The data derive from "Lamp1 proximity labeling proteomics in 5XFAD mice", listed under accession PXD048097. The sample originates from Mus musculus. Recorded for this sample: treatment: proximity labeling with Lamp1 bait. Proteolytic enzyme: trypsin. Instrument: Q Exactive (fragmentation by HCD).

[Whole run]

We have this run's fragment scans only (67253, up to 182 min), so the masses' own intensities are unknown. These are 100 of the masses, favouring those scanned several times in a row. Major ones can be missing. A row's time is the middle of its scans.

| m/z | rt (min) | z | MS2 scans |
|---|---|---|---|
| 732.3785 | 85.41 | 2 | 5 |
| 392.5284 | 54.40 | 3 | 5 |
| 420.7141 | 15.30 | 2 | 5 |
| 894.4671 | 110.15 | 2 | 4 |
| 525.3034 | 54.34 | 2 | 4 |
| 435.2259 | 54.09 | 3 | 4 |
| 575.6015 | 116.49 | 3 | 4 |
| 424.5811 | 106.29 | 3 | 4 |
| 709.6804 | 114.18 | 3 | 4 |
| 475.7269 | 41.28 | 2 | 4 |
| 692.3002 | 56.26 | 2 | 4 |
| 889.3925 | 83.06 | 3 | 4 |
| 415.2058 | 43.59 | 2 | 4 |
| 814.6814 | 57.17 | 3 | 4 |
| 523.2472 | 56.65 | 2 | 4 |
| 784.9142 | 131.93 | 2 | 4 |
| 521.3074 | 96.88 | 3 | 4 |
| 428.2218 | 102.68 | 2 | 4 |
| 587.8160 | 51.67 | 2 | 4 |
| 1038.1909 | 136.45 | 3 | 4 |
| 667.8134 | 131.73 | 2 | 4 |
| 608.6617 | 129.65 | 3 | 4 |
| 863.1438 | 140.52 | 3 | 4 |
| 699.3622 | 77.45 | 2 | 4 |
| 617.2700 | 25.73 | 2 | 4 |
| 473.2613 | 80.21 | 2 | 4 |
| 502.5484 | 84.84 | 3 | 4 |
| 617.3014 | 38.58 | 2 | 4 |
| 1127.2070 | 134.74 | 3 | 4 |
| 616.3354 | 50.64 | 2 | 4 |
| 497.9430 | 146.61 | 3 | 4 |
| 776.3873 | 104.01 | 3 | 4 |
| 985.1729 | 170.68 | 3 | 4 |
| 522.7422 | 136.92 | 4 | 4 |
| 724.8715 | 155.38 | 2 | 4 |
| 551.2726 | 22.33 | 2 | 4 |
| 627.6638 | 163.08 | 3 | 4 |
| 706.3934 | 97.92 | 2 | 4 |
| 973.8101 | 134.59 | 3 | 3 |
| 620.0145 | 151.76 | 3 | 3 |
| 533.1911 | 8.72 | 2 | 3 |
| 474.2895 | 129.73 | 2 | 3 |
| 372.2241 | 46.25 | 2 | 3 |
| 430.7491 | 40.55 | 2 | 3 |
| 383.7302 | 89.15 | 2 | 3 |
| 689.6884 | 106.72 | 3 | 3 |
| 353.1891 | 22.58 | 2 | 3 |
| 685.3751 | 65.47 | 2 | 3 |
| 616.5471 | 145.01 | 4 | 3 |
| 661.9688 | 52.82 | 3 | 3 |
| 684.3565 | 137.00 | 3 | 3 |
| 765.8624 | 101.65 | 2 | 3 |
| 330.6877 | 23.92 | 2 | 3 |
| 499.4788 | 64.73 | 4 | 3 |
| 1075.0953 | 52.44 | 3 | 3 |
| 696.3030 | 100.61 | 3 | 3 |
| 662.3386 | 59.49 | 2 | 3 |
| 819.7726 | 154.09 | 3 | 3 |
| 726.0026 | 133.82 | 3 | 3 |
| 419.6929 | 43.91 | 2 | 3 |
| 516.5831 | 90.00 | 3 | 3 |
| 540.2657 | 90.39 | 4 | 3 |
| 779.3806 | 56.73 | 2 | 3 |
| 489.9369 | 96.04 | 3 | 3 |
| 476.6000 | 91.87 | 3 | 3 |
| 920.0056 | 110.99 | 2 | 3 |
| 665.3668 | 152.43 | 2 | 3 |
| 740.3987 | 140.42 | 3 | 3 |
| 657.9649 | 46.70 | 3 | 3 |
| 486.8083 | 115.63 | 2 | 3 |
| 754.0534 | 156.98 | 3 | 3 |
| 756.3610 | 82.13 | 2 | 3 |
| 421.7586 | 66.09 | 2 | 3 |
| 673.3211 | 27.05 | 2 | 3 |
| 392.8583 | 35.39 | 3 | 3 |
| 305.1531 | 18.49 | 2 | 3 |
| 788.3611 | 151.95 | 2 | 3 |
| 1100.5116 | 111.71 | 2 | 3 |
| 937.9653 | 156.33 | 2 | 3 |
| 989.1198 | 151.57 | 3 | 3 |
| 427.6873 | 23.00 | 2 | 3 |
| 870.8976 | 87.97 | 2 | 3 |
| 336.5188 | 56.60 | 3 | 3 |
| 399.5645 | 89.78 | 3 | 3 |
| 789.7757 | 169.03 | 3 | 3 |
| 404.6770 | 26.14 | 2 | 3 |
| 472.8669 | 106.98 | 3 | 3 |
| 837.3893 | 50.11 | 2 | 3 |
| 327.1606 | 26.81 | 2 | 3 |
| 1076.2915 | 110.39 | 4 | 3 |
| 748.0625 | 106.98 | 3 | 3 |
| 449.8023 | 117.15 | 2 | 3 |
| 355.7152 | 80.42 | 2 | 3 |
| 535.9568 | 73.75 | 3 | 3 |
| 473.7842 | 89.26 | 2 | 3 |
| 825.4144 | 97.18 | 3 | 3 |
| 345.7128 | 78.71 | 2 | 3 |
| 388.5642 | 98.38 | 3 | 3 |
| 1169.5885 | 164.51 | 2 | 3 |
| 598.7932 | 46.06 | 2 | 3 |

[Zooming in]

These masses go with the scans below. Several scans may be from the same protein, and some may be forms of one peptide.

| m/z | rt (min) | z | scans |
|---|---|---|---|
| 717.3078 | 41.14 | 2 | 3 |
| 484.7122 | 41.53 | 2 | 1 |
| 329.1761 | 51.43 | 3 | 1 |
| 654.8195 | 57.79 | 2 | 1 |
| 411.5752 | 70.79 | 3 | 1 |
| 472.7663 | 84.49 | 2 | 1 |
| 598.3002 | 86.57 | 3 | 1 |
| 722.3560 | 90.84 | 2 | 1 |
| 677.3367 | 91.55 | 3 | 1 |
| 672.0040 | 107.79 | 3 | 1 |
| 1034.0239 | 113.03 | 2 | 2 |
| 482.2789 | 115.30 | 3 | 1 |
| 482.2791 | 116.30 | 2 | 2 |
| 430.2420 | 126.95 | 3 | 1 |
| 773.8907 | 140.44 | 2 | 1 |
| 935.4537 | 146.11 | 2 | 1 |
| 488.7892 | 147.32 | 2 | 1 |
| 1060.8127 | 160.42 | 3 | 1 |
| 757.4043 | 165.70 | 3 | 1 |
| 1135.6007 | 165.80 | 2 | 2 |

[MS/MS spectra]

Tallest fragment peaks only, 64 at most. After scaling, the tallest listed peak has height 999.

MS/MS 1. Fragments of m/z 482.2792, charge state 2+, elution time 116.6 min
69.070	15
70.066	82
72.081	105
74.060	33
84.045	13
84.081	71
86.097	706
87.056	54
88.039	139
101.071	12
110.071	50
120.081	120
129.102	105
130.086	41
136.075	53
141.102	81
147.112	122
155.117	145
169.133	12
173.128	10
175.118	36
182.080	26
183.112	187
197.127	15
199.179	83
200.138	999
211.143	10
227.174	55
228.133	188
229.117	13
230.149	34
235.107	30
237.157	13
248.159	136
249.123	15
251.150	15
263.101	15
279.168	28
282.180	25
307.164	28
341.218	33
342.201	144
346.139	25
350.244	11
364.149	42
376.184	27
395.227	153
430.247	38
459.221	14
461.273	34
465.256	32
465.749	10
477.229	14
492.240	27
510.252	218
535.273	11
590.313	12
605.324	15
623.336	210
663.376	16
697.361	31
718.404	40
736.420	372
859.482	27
Assigned peaks:
- 147.112: y(1) +K
- 248.159: y(2) +T
- 395.227: y(3) +F
- 510.252: y(4) +D
- 623.336: y(5) +I
- 736.420: y(6) +L
- 228.133: b(2) +NI
- 341.218: b(3) +L
- 129.102: y(1)-H2O
- 130.086: y(1)-NH3
- 230.149: y(2)-H2O
- 492.240: y(4)-H2O
- 605.324: y(5)-H2O
- 718.404: y(6)-H2O
- 87.056: a(1)
- 200.138: a(2)
- 199.179: int IL-CO
- 227.174: int IL
- 229.117: int ID
- 235.107: int DF-CO
- 249.123: int FT
- 263.101: int DF
- 342.201: int LID
- 346.139: int DFT-H2O
- 364.149: int DFT
- 376.184: int IDF
- 477.229: int IDFT
- 74.060: immonium T
- 84.081: immonium K-NH3
- 86.097: immonium L/I
- 88.039: immonium D
- 120.081: immonium F
Interpretation: NILIDFTK (near certain, 99%)
Protein: Hexokinase-1 (Hk1, P17710) (or a close relative)

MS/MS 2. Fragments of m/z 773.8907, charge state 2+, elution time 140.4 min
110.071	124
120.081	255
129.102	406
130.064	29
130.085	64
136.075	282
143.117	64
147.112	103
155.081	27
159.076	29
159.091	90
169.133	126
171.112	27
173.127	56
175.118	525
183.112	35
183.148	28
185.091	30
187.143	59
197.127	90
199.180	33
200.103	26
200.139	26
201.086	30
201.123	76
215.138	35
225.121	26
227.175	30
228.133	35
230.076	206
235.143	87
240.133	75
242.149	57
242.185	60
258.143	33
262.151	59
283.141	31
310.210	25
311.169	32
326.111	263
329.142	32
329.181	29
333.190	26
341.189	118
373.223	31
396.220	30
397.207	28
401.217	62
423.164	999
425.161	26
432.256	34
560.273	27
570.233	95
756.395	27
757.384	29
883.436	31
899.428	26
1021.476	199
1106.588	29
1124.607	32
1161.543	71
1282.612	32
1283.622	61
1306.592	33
Assigned peaks:
- 175.118: y(1) +R
- 326.111: y(2) +C(triox)
- 423.164: y(3) +P
- 570.233: y(4) +F
- 242.185: b(2) +KL
- 1124.607: b(10)
- 1106.588: b(10)-H2O
- 310.210: int LPV
- 401.217: int PVGF
- 120.081: immonium F
Interpretation: KLPVGFTFSFPC(triox)R (long shot, 35%)
Protein: Hexokinase-1 (Hk1, P17710), if the peptide is right

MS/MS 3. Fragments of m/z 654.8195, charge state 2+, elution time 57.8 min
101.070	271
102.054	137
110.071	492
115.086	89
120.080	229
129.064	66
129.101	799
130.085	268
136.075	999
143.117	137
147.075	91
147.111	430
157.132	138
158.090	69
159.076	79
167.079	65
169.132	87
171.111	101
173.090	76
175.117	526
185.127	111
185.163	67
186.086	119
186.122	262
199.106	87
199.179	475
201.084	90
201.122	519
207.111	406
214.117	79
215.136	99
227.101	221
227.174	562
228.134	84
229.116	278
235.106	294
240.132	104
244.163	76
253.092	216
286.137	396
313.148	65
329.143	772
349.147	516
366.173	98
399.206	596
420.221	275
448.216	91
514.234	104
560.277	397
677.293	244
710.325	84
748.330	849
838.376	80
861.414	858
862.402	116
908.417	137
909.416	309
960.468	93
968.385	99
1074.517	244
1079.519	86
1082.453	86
Assigned peaks:
- 175.117: y(1) +R
- 399.206: y(3) +HS
- 514.234: y(4) +D
- 677.293: y(5) +Y
- 748.330: y(6) +A
- 861.414: y(7) +I
- 1074.517: y(9) +NV
- 235.106: b(2) +YA
- 349.147: b(3) +N
- 448.216: b(4) +V
- 158.090: y(1)-NH3
- 207.111: a(2)
- 420.221: a(4)
- 110.071: immonium H
- 136.075: immonium Y
Interpretation: YANVIAYDHSR (near certain, 99%)
Protein: Receptor-type tyrosine-protein phosphatase S (Ptprs, B0V2N1) (or a close relative)

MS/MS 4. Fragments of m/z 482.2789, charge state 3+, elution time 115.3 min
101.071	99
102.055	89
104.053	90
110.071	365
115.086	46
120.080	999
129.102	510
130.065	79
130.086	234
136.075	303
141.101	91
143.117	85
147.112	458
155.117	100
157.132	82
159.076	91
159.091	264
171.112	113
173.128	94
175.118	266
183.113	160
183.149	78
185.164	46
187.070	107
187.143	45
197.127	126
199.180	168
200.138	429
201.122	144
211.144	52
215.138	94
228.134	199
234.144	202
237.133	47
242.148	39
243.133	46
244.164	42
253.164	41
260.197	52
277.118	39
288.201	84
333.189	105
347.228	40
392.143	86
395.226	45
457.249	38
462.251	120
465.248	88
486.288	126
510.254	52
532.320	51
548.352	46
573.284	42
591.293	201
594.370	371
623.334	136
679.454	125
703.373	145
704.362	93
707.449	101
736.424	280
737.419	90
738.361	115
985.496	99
Assigned peaks:
- 147.112: y(1) +K
- 234.144: y(2) +S
- 347.228: y(3) +I
- 462.251: y(4) +D
- 591.293: y(5) +E
- 738.361: y(6) +F
- 594.370: b(5)
- 707.449: b(6) +I
- 129.102: y(1)-H2O
- 130.086: y(1)-NH3
- 573.284: y(5)-H2O
- 199.180: a(2)
- 679.454: a(6)
- 392.143: int FED
- 102.055: immonium E
- 120.080: immonium F
Interpretation: LLRPNIFEDISK (near certain, 99%)
Protein: Spatacsin (Spg11, Q3UHA3)
Likely co-fragmented peptide: NILIDFTK, charge 2, m/z 482.28; its peaks: b(2) 228.134, y(3) 395.226, y(4) 510.254, y(5) 623.334, y(6) 736.424

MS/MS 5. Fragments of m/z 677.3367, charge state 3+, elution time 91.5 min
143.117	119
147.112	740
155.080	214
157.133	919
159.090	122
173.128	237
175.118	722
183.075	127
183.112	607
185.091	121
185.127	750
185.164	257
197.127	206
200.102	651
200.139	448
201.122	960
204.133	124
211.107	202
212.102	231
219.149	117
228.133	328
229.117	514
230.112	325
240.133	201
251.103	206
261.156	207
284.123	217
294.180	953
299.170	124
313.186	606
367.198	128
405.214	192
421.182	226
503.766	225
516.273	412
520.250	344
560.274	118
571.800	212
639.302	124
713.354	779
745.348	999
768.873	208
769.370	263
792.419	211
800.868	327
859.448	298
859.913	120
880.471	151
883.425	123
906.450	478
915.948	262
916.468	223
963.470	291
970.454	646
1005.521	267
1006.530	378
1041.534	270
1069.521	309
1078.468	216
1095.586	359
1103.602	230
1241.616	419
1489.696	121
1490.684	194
Assigned peaks:
- 147.112: y(1) +K
- 294.180: y(2) +F
- 970.454: y(8)
- 1069.521: y(9) +V
- 1489.696: y(13)
- 745.348: y(13)++
- 185.127: b(2) +LA
- 313.186: b(3) +Q
- 405.214: y(3)-H2O
- 906.450: y(8)-CH4SO
- 1005.521: y(9)-CH4SO
- 713.354: y(13)-CH4SO++
- 800.868: y(14)-H2O++
- 157.133: a(2)
- 284.123: int EPG
- 299.170: int AQV
- 421.182: int PGEH
- 520.250: int PGEHV
Interpretation: LAQVEPGEHVTGM(ox)ELEFK (very likely, 90%)
Protein: Receptor-type tyrosine-protein phosphatase S (Ptprs, B0V2N1)

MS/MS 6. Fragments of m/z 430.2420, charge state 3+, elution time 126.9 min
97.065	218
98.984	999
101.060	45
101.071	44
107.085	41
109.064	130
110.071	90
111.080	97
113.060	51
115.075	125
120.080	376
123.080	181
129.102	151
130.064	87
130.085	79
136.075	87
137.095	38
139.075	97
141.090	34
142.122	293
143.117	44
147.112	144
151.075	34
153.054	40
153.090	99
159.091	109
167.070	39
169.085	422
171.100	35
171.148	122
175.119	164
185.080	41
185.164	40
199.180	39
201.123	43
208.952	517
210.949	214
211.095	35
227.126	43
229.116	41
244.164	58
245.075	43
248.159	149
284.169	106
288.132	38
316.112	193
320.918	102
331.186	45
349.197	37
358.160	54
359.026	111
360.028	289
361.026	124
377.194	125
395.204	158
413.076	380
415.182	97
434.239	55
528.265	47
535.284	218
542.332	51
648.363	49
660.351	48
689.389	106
Assigned peaks:
- 147.112: y(1) +K
- 248.159: y(2) +T
- 434.239: y(3) +W
- 535.284: y(4) +T
- 648.363: y(5) +I
- 229.116: b(2) +ID
- 358.160: b(3) +E
- 528.265: b(5) +AV
- 129.102: y(1)-H2O
- 130.085: y(1)-NH3
- 201.123: a(2)
- 159.091: immonium W
Interpretation: IDEAVLITWTK (very likely, 90%)
Protein: Hexokinase-1 (Hk1, P17710)

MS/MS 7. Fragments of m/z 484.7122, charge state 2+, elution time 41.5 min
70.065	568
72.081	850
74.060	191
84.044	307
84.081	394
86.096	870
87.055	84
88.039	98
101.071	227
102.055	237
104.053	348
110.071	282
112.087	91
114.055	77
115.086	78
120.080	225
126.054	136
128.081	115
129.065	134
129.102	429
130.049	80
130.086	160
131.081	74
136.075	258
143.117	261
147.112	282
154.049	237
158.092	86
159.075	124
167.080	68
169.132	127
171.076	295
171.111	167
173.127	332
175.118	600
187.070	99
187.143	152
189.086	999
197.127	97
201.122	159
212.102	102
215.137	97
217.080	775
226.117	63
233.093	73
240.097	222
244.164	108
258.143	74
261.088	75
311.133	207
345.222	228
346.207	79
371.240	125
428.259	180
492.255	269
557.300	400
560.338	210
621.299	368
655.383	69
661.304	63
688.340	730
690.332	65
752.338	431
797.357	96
Assigned peaks:
- 175.118: y(1) +R
- 345.222: y(3) +GL
- 492.255: y(4) +M(ox)
- 621.299: y(5) +E
- 752.338: y(6) +M
- 217.080: b(2) +SE
- 158.092: y(1)-NH3
- 428.259: y(4)-CH4SO
- 557.300: y(5)-CH4SO
- 688.340: y(6)-CH4SO
- 189.086: a(2)
- 84.044: immonium E-H2O
- 86.096: immonium L/I
- 102.055: immonium E
- 104.053: immonium M
- 112.087: immonium R-NH3
Interpretation: SEMEM(ox)GLR (near certain, 99%)
Protein: Hexokinase-1 (Hk1, P17710)

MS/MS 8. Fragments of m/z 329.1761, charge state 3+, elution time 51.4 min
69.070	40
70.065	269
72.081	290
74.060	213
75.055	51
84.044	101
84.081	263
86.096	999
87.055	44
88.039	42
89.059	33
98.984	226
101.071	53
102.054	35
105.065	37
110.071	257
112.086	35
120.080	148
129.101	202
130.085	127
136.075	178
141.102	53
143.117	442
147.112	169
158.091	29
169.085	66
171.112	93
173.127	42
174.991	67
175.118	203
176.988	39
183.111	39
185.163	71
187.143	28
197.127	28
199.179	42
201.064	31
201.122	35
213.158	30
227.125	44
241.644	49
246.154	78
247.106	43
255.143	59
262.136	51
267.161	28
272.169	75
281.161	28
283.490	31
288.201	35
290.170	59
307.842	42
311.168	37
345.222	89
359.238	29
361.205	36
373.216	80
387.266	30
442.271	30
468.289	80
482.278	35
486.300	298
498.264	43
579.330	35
Assigned peaks:
- 147.112: y(1) +K
- 74.060: y(1)++
- 262.136: y(2) +D
- 361.205: y(3) +V
- 498.264: y(4) +H
- 129.101: y(1)-H2O
- 130.085: y(1)-NH3
- 197.127: b(2)-CH4SO
- 311.168: b(3)-CH4SO
- 307.842: parent-CH4SO+++
- 72.081: immonium V
- 84.081: immonium K-NH3
- 86.096: immonium L/I
- 87.055: immonium N
- 88.039: immonium D
- 110.071: immonium H
Interpretation: M(ox)LNIHVDK (near certain, 99%)
Protein: WD repeat-containing protein 47 (Wdr47, Q8CGF6)

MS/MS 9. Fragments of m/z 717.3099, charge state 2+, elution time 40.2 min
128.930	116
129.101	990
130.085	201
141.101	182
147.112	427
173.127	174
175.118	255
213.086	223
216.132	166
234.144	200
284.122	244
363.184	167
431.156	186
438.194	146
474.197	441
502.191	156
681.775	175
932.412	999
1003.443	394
Assigned peaks:
- 147.112: y(1) +K
- 234.144: y(2) +S
- 363.184: y(3) +E
- 932.412: y(8)
- 1003.443: y(9) +A
- 284.122: b(3) +APD
- 431.156: b(4) +M(ox)
- 502.191: b(5) +A
- 129.101: y(1)-H2O
- 130.085: y(1)-NH3
- 216.132: y(2)-H2O
- 438.194: b(5)-CH4SO
- 141.101: a(2)
- 474.197: a(5)
- 213.086: int PD
Interpretation: APDM(ox)APEEVDESK (near certain, 99%)
Protein: Neurabin-2 (Ppp1r9b, Q6R891)

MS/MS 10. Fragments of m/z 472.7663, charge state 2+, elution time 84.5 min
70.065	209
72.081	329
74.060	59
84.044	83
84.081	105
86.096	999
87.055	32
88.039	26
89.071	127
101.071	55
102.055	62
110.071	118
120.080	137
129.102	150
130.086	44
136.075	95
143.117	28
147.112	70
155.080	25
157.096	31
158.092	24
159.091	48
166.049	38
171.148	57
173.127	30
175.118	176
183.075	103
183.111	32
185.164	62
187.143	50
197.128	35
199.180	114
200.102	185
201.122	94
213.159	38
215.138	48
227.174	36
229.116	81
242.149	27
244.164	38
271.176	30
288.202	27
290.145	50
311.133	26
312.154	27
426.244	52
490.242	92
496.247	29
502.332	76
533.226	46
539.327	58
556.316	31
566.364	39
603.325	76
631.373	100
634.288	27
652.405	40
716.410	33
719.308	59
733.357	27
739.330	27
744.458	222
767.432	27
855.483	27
Assigned peaks:
- 175.118: y(1) +R
- 490.242: y(4) +AM(ox)P
- 603.325: y(5) +L
- 716.410: y(6) +I
- 229.116: b(2) +LD
- 158.092: y(1)-NH3
- 426.244: y(4)-CH4SO
- 539.327: y(5)-CH4SO
- 767.432: y(7)-CH4SO
- 201.122: a(2)
- 70.065: immonium P
- 86.096: immonium L/I
- 88.039: immonium D
Interpretation: LDILAM(ox)PR (near certain, 99%)
Protein: Centrosomal protein of 170 kDa protein B (Cep170b, Q80U49)

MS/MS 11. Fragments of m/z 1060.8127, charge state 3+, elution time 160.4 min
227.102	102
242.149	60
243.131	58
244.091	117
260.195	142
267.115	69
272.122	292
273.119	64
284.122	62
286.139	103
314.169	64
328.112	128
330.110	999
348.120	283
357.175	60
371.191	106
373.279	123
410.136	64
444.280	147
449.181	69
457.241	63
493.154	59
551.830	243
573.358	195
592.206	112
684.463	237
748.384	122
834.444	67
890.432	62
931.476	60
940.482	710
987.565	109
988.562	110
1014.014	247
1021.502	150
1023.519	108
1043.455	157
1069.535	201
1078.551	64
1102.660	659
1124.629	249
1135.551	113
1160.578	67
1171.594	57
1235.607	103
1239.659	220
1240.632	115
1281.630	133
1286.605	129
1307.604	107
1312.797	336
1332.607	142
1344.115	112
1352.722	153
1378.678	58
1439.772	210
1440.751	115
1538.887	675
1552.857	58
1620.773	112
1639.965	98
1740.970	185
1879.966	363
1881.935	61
Assigned peaks:
- 260.195: y(2) +LK
- 373.279: y(3) +L
- 573.358: y(5) +AE
- 987.565: y(9)
- 1124.629: y(10) +H
- 1239.659: y(11) +D
- 1352.722: y(12) +L
- 1439.772: y(13) +S
- 1552.857: y(14) +L
- 834.444: y(15)++ +D
- 1879.966: y(17) +PD
- 940.482: y(17)++
- 1014.014: y(18)++ +F
- 1135.551: y(20)++ +DQ
- 348.120: b(3) +EAM(ox)
- 931.476: y(17)-H2O++
- 1069.535: y(19)-NH3++
- 284.122: b(3)-CH4SO
- 330.110: b(3)-H2O
- 592.206: b(5)-H2O
- 243.131: int EL
- 244.091: int DQ
- 314.169: int AEL
- 328.112: int PDD
- 410.136: int M(ox)FD
- 493.154: int FDDD
- 988.562: y(9) M+1
Interpretation: EAM(ox)FDDDADQFPDDLSLDHSDLVAELLK (near certain, 99%)
Protein: CLIP-associating protein 2 (Clasp2, Q8BRT1)

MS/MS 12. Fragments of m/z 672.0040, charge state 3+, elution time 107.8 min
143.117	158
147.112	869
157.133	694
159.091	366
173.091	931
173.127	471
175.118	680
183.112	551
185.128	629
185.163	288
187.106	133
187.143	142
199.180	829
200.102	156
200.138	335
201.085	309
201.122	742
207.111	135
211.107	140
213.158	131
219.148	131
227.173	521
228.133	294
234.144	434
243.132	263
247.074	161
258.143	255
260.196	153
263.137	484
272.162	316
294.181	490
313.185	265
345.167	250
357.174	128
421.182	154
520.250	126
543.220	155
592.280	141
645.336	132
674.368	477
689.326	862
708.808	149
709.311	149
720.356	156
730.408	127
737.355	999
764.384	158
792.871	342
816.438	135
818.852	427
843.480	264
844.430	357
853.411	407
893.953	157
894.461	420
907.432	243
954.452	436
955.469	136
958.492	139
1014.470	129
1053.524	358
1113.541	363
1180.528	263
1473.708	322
Against scan 5, this peptide measures about 16.00 Da lighter. The peaks in common include that scan's b(2), b(3), y(1) and y(2). Shifted by that mass, divided by the ion's charge: scan 5's y(8) to 954.452, y(9) to 1053.524, y(13) to 1473.708, y(13)++ to 737.355.
Assigned peaks:
- 147.112: y(1) +K
- 294.181: y(2) +F
- 853.411: y(7)
- 954.452: y(8) +T
- 1053.524: y(9) +V
- 1473.708: y(13)
- 737.355: y(13)++
- 185.128: b(2) +LA
- 313.185: b(3) +Q
- 792.871: y(14)-H2O++
- 157.133: a(2)
- 258.143: int VTG
- 357.174: int QVE
- 421.182: int PGEH
- 520.250: int PGEHV
Interpretation: LAQVEPGEHVTGMELEFK (very likely, 90%)
Protein: Receptor-type tyrosine-protein phosphatase S (Ptprs, B0V2N1)

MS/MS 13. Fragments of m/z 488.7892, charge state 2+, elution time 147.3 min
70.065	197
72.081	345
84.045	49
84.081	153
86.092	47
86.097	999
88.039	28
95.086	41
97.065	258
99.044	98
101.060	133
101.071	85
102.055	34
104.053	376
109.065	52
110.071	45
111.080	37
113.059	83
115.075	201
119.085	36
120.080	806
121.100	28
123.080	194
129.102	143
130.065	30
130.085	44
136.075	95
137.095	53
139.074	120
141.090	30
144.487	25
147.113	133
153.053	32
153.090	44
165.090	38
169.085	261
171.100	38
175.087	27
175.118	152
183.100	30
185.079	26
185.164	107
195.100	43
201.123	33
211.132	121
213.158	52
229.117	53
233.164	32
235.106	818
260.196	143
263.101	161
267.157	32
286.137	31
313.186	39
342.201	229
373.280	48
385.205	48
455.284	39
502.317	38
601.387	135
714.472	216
Assigned peaks:
- 147.113: y(1) +K
- 260.196: y(2) +L
- 373.280: y(3) +I
- 502.317: y(4) +E
- 601.387: y(5) +V
- 714.472: y(6) +L
- 263.101: b(2) +DF
- 129.102: y(1)-H2O
- 130.085: y(1)-NH3
- 88.039: a(1)
- 235.106: a(2)
- 185.164: int LV-CO
- 201.123: int VE-CO
- 213.158: int LV
- 229.117: int VE
- 342.201: int LVE
- 455.284: int LVEI
- 72.081: immonium V
- 84.045: immonium E-H2O
- 84.081: immonium K-NH3
- 86.097: immonium L/I
- 102.055: immonium E
- 120.080: immonium F
Interpretation: DFLVEILK (near certain, 99%)
Protein: Spatacsin (Spg11, Q3UHA3)

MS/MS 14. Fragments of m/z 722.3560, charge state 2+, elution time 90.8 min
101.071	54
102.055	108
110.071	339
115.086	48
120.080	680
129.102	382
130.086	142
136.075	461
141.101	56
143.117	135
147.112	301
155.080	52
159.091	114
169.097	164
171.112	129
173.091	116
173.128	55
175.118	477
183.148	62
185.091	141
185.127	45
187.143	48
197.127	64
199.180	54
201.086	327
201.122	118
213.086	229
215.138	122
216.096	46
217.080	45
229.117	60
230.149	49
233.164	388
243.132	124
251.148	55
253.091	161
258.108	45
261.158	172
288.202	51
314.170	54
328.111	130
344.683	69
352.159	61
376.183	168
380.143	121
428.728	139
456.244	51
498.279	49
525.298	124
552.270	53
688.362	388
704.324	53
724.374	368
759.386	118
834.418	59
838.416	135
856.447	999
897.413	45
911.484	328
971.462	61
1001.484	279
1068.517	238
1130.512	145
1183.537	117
Assigned peaks:
- 175.118: y(1) +R
- 688.362: y(6)
- 344.683: y(6)++
- 759.386: y(7) +A
- 856.447: y(8) +P
- 428.728: y(8)++
- 971.462: y(9) +D
- 1068.517: y(10) +P
- 1183.537: y(11) +D
- 261.158: b(2) +FL
- 376.183: b(3) +D
- 233.164: a(2)
- 328.111: int DPD
- 120.080: immonium F
Interpretation: FLDPDPAPSTLDR (near certain, 99%)
Protein: NAC-alpha domain-containing protein 1 (Nacad, Q5SWP3)

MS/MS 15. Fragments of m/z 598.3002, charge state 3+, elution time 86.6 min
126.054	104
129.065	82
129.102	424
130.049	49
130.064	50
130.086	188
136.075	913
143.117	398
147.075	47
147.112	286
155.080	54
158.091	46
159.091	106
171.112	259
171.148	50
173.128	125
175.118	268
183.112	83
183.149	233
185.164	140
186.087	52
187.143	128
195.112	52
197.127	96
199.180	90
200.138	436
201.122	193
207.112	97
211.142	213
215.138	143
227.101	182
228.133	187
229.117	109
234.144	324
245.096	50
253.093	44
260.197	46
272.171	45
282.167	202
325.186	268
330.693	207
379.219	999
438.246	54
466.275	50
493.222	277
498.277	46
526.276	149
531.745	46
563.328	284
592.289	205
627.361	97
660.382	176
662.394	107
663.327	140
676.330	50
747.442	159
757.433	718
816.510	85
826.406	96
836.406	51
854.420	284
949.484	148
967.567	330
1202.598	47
Assigned peaks:
- 147.112: y(1) +K
- 234.144: y(2) +S
- 493.222: y(5) +GSN(deam)
- 592.289: y(6) +V
- 663.327: y(7) +A
- 171.112: b(2) +AV
- 526.276: b(5) +AFH
- 854.420: b(9)
- 129.102: y(1)-H2O
- 130.086: y(1)-NH3
- 836.406: b(9)-H2O
- 949.484: b(10)-H2O
- 143.117: a(2)
- 498.277: a(5)
- 228.133: int AVG
- 136.075: immonium Y
Interpretation: AVAFHPSGSLYAVGSN(deam)SK (very likely, 95%)
Protein: WD repeat-containing protein 47 (Wdr47, Q8CGF6)

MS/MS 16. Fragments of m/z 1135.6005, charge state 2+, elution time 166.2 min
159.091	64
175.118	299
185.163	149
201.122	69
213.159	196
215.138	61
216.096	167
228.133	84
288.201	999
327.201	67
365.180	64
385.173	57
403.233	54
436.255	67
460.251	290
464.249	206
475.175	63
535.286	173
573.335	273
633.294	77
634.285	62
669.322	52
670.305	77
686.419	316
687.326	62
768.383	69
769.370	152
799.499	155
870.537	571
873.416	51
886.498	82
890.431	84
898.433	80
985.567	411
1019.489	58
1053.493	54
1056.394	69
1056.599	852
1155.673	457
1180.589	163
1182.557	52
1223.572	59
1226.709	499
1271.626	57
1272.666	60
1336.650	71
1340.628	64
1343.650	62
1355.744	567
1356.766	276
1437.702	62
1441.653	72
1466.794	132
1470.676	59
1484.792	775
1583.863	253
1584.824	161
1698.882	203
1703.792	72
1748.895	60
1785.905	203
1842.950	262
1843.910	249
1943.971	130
Assigned peaks:
- 175.118: y(1) +R
- 288.201: y(2) +I
- 403.233: y(3) +D
- 460.251: y(4) +G
- 573.335: y(5) +L
- 686.419: y(6) +L
- 799.499: y(7) +L
- 870.537: y(8) +A
- 985.567: y(9) +D
- 1056.599: y(10) +A
- 1155.673: y(11) +V
- 1226.709: y(12) +A
- 1355.744: y(13) +E
- 1484.792: y(14) +E
- 1583.863: y(15) +V
- 1698.882: y(16) +D
- 1785.905: y(17) +S
- 1842.950: y(18) +G
- 1943.971: y(19) +T
- 213.159: b(2) +VL
- 327.201: b(3) +N
- 687.326: b(7)
- 1466.794: y(14)-H2O
- 669.322: b(7)-H2O
- 670.305: b(7)-NH3
- 768.383: b(8)-H2O
- 769.370: b(8)-NH3
- 185.163: a(2)
- 216.096: int NT
- 228.133: int LN
Interpretation: VLNTGSDVEEAVADALLLGDIR (near certain, 99%)
Protein: CLIP-associating protein 2 (Clasp2, Q8BRT1)

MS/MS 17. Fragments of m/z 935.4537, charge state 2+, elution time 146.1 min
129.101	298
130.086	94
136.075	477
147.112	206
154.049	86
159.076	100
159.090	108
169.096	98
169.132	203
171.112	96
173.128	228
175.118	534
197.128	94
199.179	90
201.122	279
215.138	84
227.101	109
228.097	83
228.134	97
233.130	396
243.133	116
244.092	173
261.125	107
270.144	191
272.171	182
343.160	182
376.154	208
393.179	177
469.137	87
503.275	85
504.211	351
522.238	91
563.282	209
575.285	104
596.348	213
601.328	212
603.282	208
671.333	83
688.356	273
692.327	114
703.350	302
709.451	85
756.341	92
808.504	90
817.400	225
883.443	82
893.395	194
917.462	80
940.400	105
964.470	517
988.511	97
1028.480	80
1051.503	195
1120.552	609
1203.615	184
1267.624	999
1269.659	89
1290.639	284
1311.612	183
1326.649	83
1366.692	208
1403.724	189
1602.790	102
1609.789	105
Assigned peaks:
- 175.118: y(1) +R
- 601.328: y(5)
- 688.356: y(6) +S
- 817.400: y(7) +E
- 964.470: y(8) +F
- 1120.552: y(10) +GV
- 1267.624: y(11) +F
- 1366.692: y(12) +V
- 1609.789: y(14) +DQ
- 261.125: b(2) +M(ox)I
- 376.154: b(3) +D
- 504.211: b(4) +Q
- 603.282: b(5) +V
- 671.333: y(6)-NH3
- 197.128: b(2)-CH4SO
- 233.130: a(2)
- 575.285: a(5)
- 173.128: int LS-CO
- 201.122: int LS
- 215.138: int EL-CO
- 227.101: int PE
- 228.134: int QV
- 243.133: int EL
- 244.092: int DQ
- 343.160: int DQV
Interpretation: M(ox)IDQVFGVFESPELSR (near certain, 99%)
Protein: Centrosomal protein of 170 kDa protein B (Cep170b, Q80U49)

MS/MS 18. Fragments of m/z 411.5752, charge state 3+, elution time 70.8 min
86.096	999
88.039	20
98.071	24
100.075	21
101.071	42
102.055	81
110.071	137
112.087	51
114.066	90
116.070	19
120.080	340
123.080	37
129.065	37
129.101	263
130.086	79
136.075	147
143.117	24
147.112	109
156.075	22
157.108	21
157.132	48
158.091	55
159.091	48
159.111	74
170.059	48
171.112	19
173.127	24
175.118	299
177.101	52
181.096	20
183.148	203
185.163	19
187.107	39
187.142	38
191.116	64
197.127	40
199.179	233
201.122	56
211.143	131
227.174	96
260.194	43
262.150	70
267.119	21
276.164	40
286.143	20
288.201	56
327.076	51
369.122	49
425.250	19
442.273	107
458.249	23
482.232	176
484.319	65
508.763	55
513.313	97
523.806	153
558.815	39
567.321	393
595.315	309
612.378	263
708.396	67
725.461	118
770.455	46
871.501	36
Assigned peaks:
- 175.118: y(1) +R
- 288.201: y(2) +I
- 484.319: y(4) +PV
- 523.806: y(9)++
- 567.321: y(10)++ +S
- 187.107: b(2) +VS
- 157.108: y(1)-H2O
- 158.091: y(1)-NH3
- 770.455: y(6)-NH3
- 871.501: y(7)-NH3
- 159.111: a(2)
- 86.096: immonium L/I
- 112.087: immonium R-NH3
- 120.080: immonium F
Interpretation: VSSATFRPVIR (near certain, 99%)
Protein: Centrosomal protein of 170 kDa protein B (Cep170b, Q80U49)

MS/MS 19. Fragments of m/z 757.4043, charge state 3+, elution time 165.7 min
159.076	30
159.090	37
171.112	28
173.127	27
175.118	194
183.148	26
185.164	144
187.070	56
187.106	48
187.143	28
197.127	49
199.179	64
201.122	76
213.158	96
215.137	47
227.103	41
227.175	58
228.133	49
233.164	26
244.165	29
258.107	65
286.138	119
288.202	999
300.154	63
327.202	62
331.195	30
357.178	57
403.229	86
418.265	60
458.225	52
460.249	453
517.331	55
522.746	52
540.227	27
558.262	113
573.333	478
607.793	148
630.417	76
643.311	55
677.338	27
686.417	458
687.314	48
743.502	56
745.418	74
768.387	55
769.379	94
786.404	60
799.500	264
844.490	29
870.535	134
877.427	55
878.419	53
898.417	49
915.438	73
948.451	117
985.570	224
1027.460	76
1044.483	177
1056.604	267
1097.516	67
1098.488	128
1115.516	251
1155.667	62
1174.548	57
The same neutral mass as scan 16, at another charge and at about the same time. Shared peaks include that scan's y(4), y(5), y(6), y(7), y(8), y(9), y(10) and y(11).
Assigned peaks:
- 175.118: y(1) +R
- 288.202: y(2) +I
- 403.229: y(3) +D
- 460.249: y(4) +G
- 573.333: y(5) +L
- 686.417: y(6) +L
- 799.500: y(7) +L
- 870.535: y(8) +A
- 985.570: y(9) +D
- 1056.604: y(10) +A
- 1155.667: y(11) +V
- 213.158: b(2) +VL
- 327.202: b(3) +N
- 786.404: b(8)
- 915.438: b(9) +E
- 1044.483: b(10) +E
- 1115.516: b(11) +A
- 768.387: b(8)-H2O
- 898.417: b(9)-NH3
- 1027.460: b(10)-NH3
- 1097.516: b(11)-H2O
- 1098.488: b(11)-NH3
- 185.164: a(2)
- 159.076: int TG
- 171.112: int AV
- 187.070: int AD
- 199.179: int LL-CO
- 227.175: int LL
- 228.133: int LN
- 258.107: int ADA
- 286.138: int VAD
- 300.154: int EAV
- 357.178: int AVAD
Interpretation: VLNTGSDVEEAVADALLLGDIR (near certain, 99%)
Protein: CLIP-associating protein 2 (Clasp2, Q8BRT1)

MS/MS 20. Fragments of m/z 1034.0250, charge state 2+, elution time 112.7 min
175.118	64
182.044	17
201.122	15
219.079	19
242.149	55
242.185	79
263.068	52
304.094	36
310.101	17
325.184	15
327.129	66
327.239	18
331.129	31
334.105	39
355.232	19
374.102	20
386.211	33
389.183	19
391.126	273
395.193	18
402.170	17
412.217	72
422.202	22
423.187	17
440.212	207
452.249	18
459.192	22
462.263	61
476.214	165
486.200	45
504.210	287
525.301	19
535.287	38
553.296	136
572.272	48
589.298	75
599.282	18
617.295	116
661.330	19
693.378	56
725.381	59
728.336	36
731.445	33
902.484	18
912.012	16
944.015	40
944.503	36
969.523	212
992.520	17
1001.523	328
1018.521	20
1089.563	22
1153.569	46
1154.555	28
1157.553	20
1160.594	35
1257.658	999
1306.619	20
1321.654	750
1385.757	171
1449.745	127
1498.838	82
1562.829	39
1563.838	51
Assigned peaks:
- 175.118: y(1) +R
- 1001.523: y(9)
- 242.185: b(2) +LK
- 617.295: b(10)-NH3++
Interpretation: LKESYC(cam)QRQGVPMNSLR via the M+1 peak (long shot, 35%)
Protein: Small ubiquitin-related modifier 1 (Sumo1, P63166), if the peptide is right

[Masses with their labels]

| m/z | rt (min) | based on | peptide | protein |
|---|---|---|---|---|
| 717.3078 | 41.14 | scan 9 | APDM(ox)APEEVDESK | Ppp1r9b |
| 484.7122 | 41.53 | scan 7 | SEMEM(ox)GLR | Hk1 |
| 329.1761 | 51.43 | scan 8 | M(ox)LNIHVDK | Wdr47 |
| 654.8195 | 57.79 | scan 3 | YANVIAYDHSR | Ptprs (or a close relative) |
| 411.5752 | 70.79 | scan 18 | VSSATFRPVIR | Cep170b |
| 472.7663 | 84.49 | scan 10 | LDILAM(ox)PR | Cep170b |
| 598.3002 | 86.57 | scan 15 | AVAFHPSGSLYAVGSN(deam)SK | Wdr47 |
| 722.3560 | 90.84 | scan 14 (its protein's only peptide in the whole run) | FLDPDPAPSTLDR | Nacad (rests on one peptide) |
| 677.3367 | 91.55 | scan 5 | LAQVEPGEHVTGM(ox)ELEFK | Ptprs |
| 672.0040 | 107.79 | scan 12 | LAQVEPGEHVTGMELEFK | Ptprs |
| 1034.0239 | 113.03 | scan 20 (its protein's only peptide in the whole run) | LKESYC(cam)QRQGVPMNSLR via the M+1 peak (only a guess) | Sumo1, if the peptide is right (rests on one peptide) |
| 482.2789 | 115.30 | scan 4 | LLRPNIFEDISK | Spg11 |
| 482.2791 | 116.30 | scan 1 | NILIDFTK | Hk1 (or a close relative) |
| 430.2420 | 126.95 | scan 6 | IDEAVLITWTK | Hk1 |
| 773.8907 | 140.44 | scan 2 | KLPVGFTFSFPC(triox)R (only a guess) | Hk1, if the peptide is right |
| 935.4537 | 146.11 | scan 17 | M(ox)IDQVFGVFESPELSR | Cep170b |
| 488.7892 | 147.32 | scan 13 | DFLVEILK | Spg11 |
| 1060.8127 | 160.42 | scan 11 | EAM(ox)FDDDADQFPDDLSLDHSDLVAELLK | Clasp2 |
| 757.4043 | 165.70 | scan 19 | VLNTGSDVEEAVADALLLGDIR | Clasp2 |
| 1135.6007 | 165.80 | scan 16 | VLNTGSDVEEAVADALLLGDIR | Clasp2 |

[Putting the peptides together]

- Scans 1, 6 and 7: 3 peptides of Hexokinase-1 (Hk1, P17710). These scans cover residues 219-229, 549-556 and 812-819 of its 974 residues. 1 of the peptides could also come from a close relative. Scan 2 may belong here too.
- Scans 3, 5 and 12: 2 peptides of Receptor-type tyrosine-protein phosphatase S (Ptprs, B0V2N1). These scans cover residues 1381-1391 and 1627-1644 of its 1907 residues. 1 of the peptides could also come from a close relative.
- Scans 4 and 13: 2 peptides of Spatacsin (Spg11, Q3UHA3). These scans cover residues 763-770 and 2359-2370 of its 2430 residues.
- Scans 8 and 15: 2 peptides of WD repeat-containing protein 47 (Wdr47, Q8CGF6). These scans cover residues 264-271 and 612-629 of its 920 residues.
- Scans 10, 17 and 18: 3 peptides of Centrosomal protein of 170 kDa protein B (Cep170b, Q80U49). These scans cover residues 585-611 and 1154-1161 of its 1574 residues.
- Scans 11, 16 and 19: 2 peptides of CLIP-associating protein 2 (Clasp2, Q8BRT1). These scans cover residues 576-597 and 1030-1057 of its 1286 residues.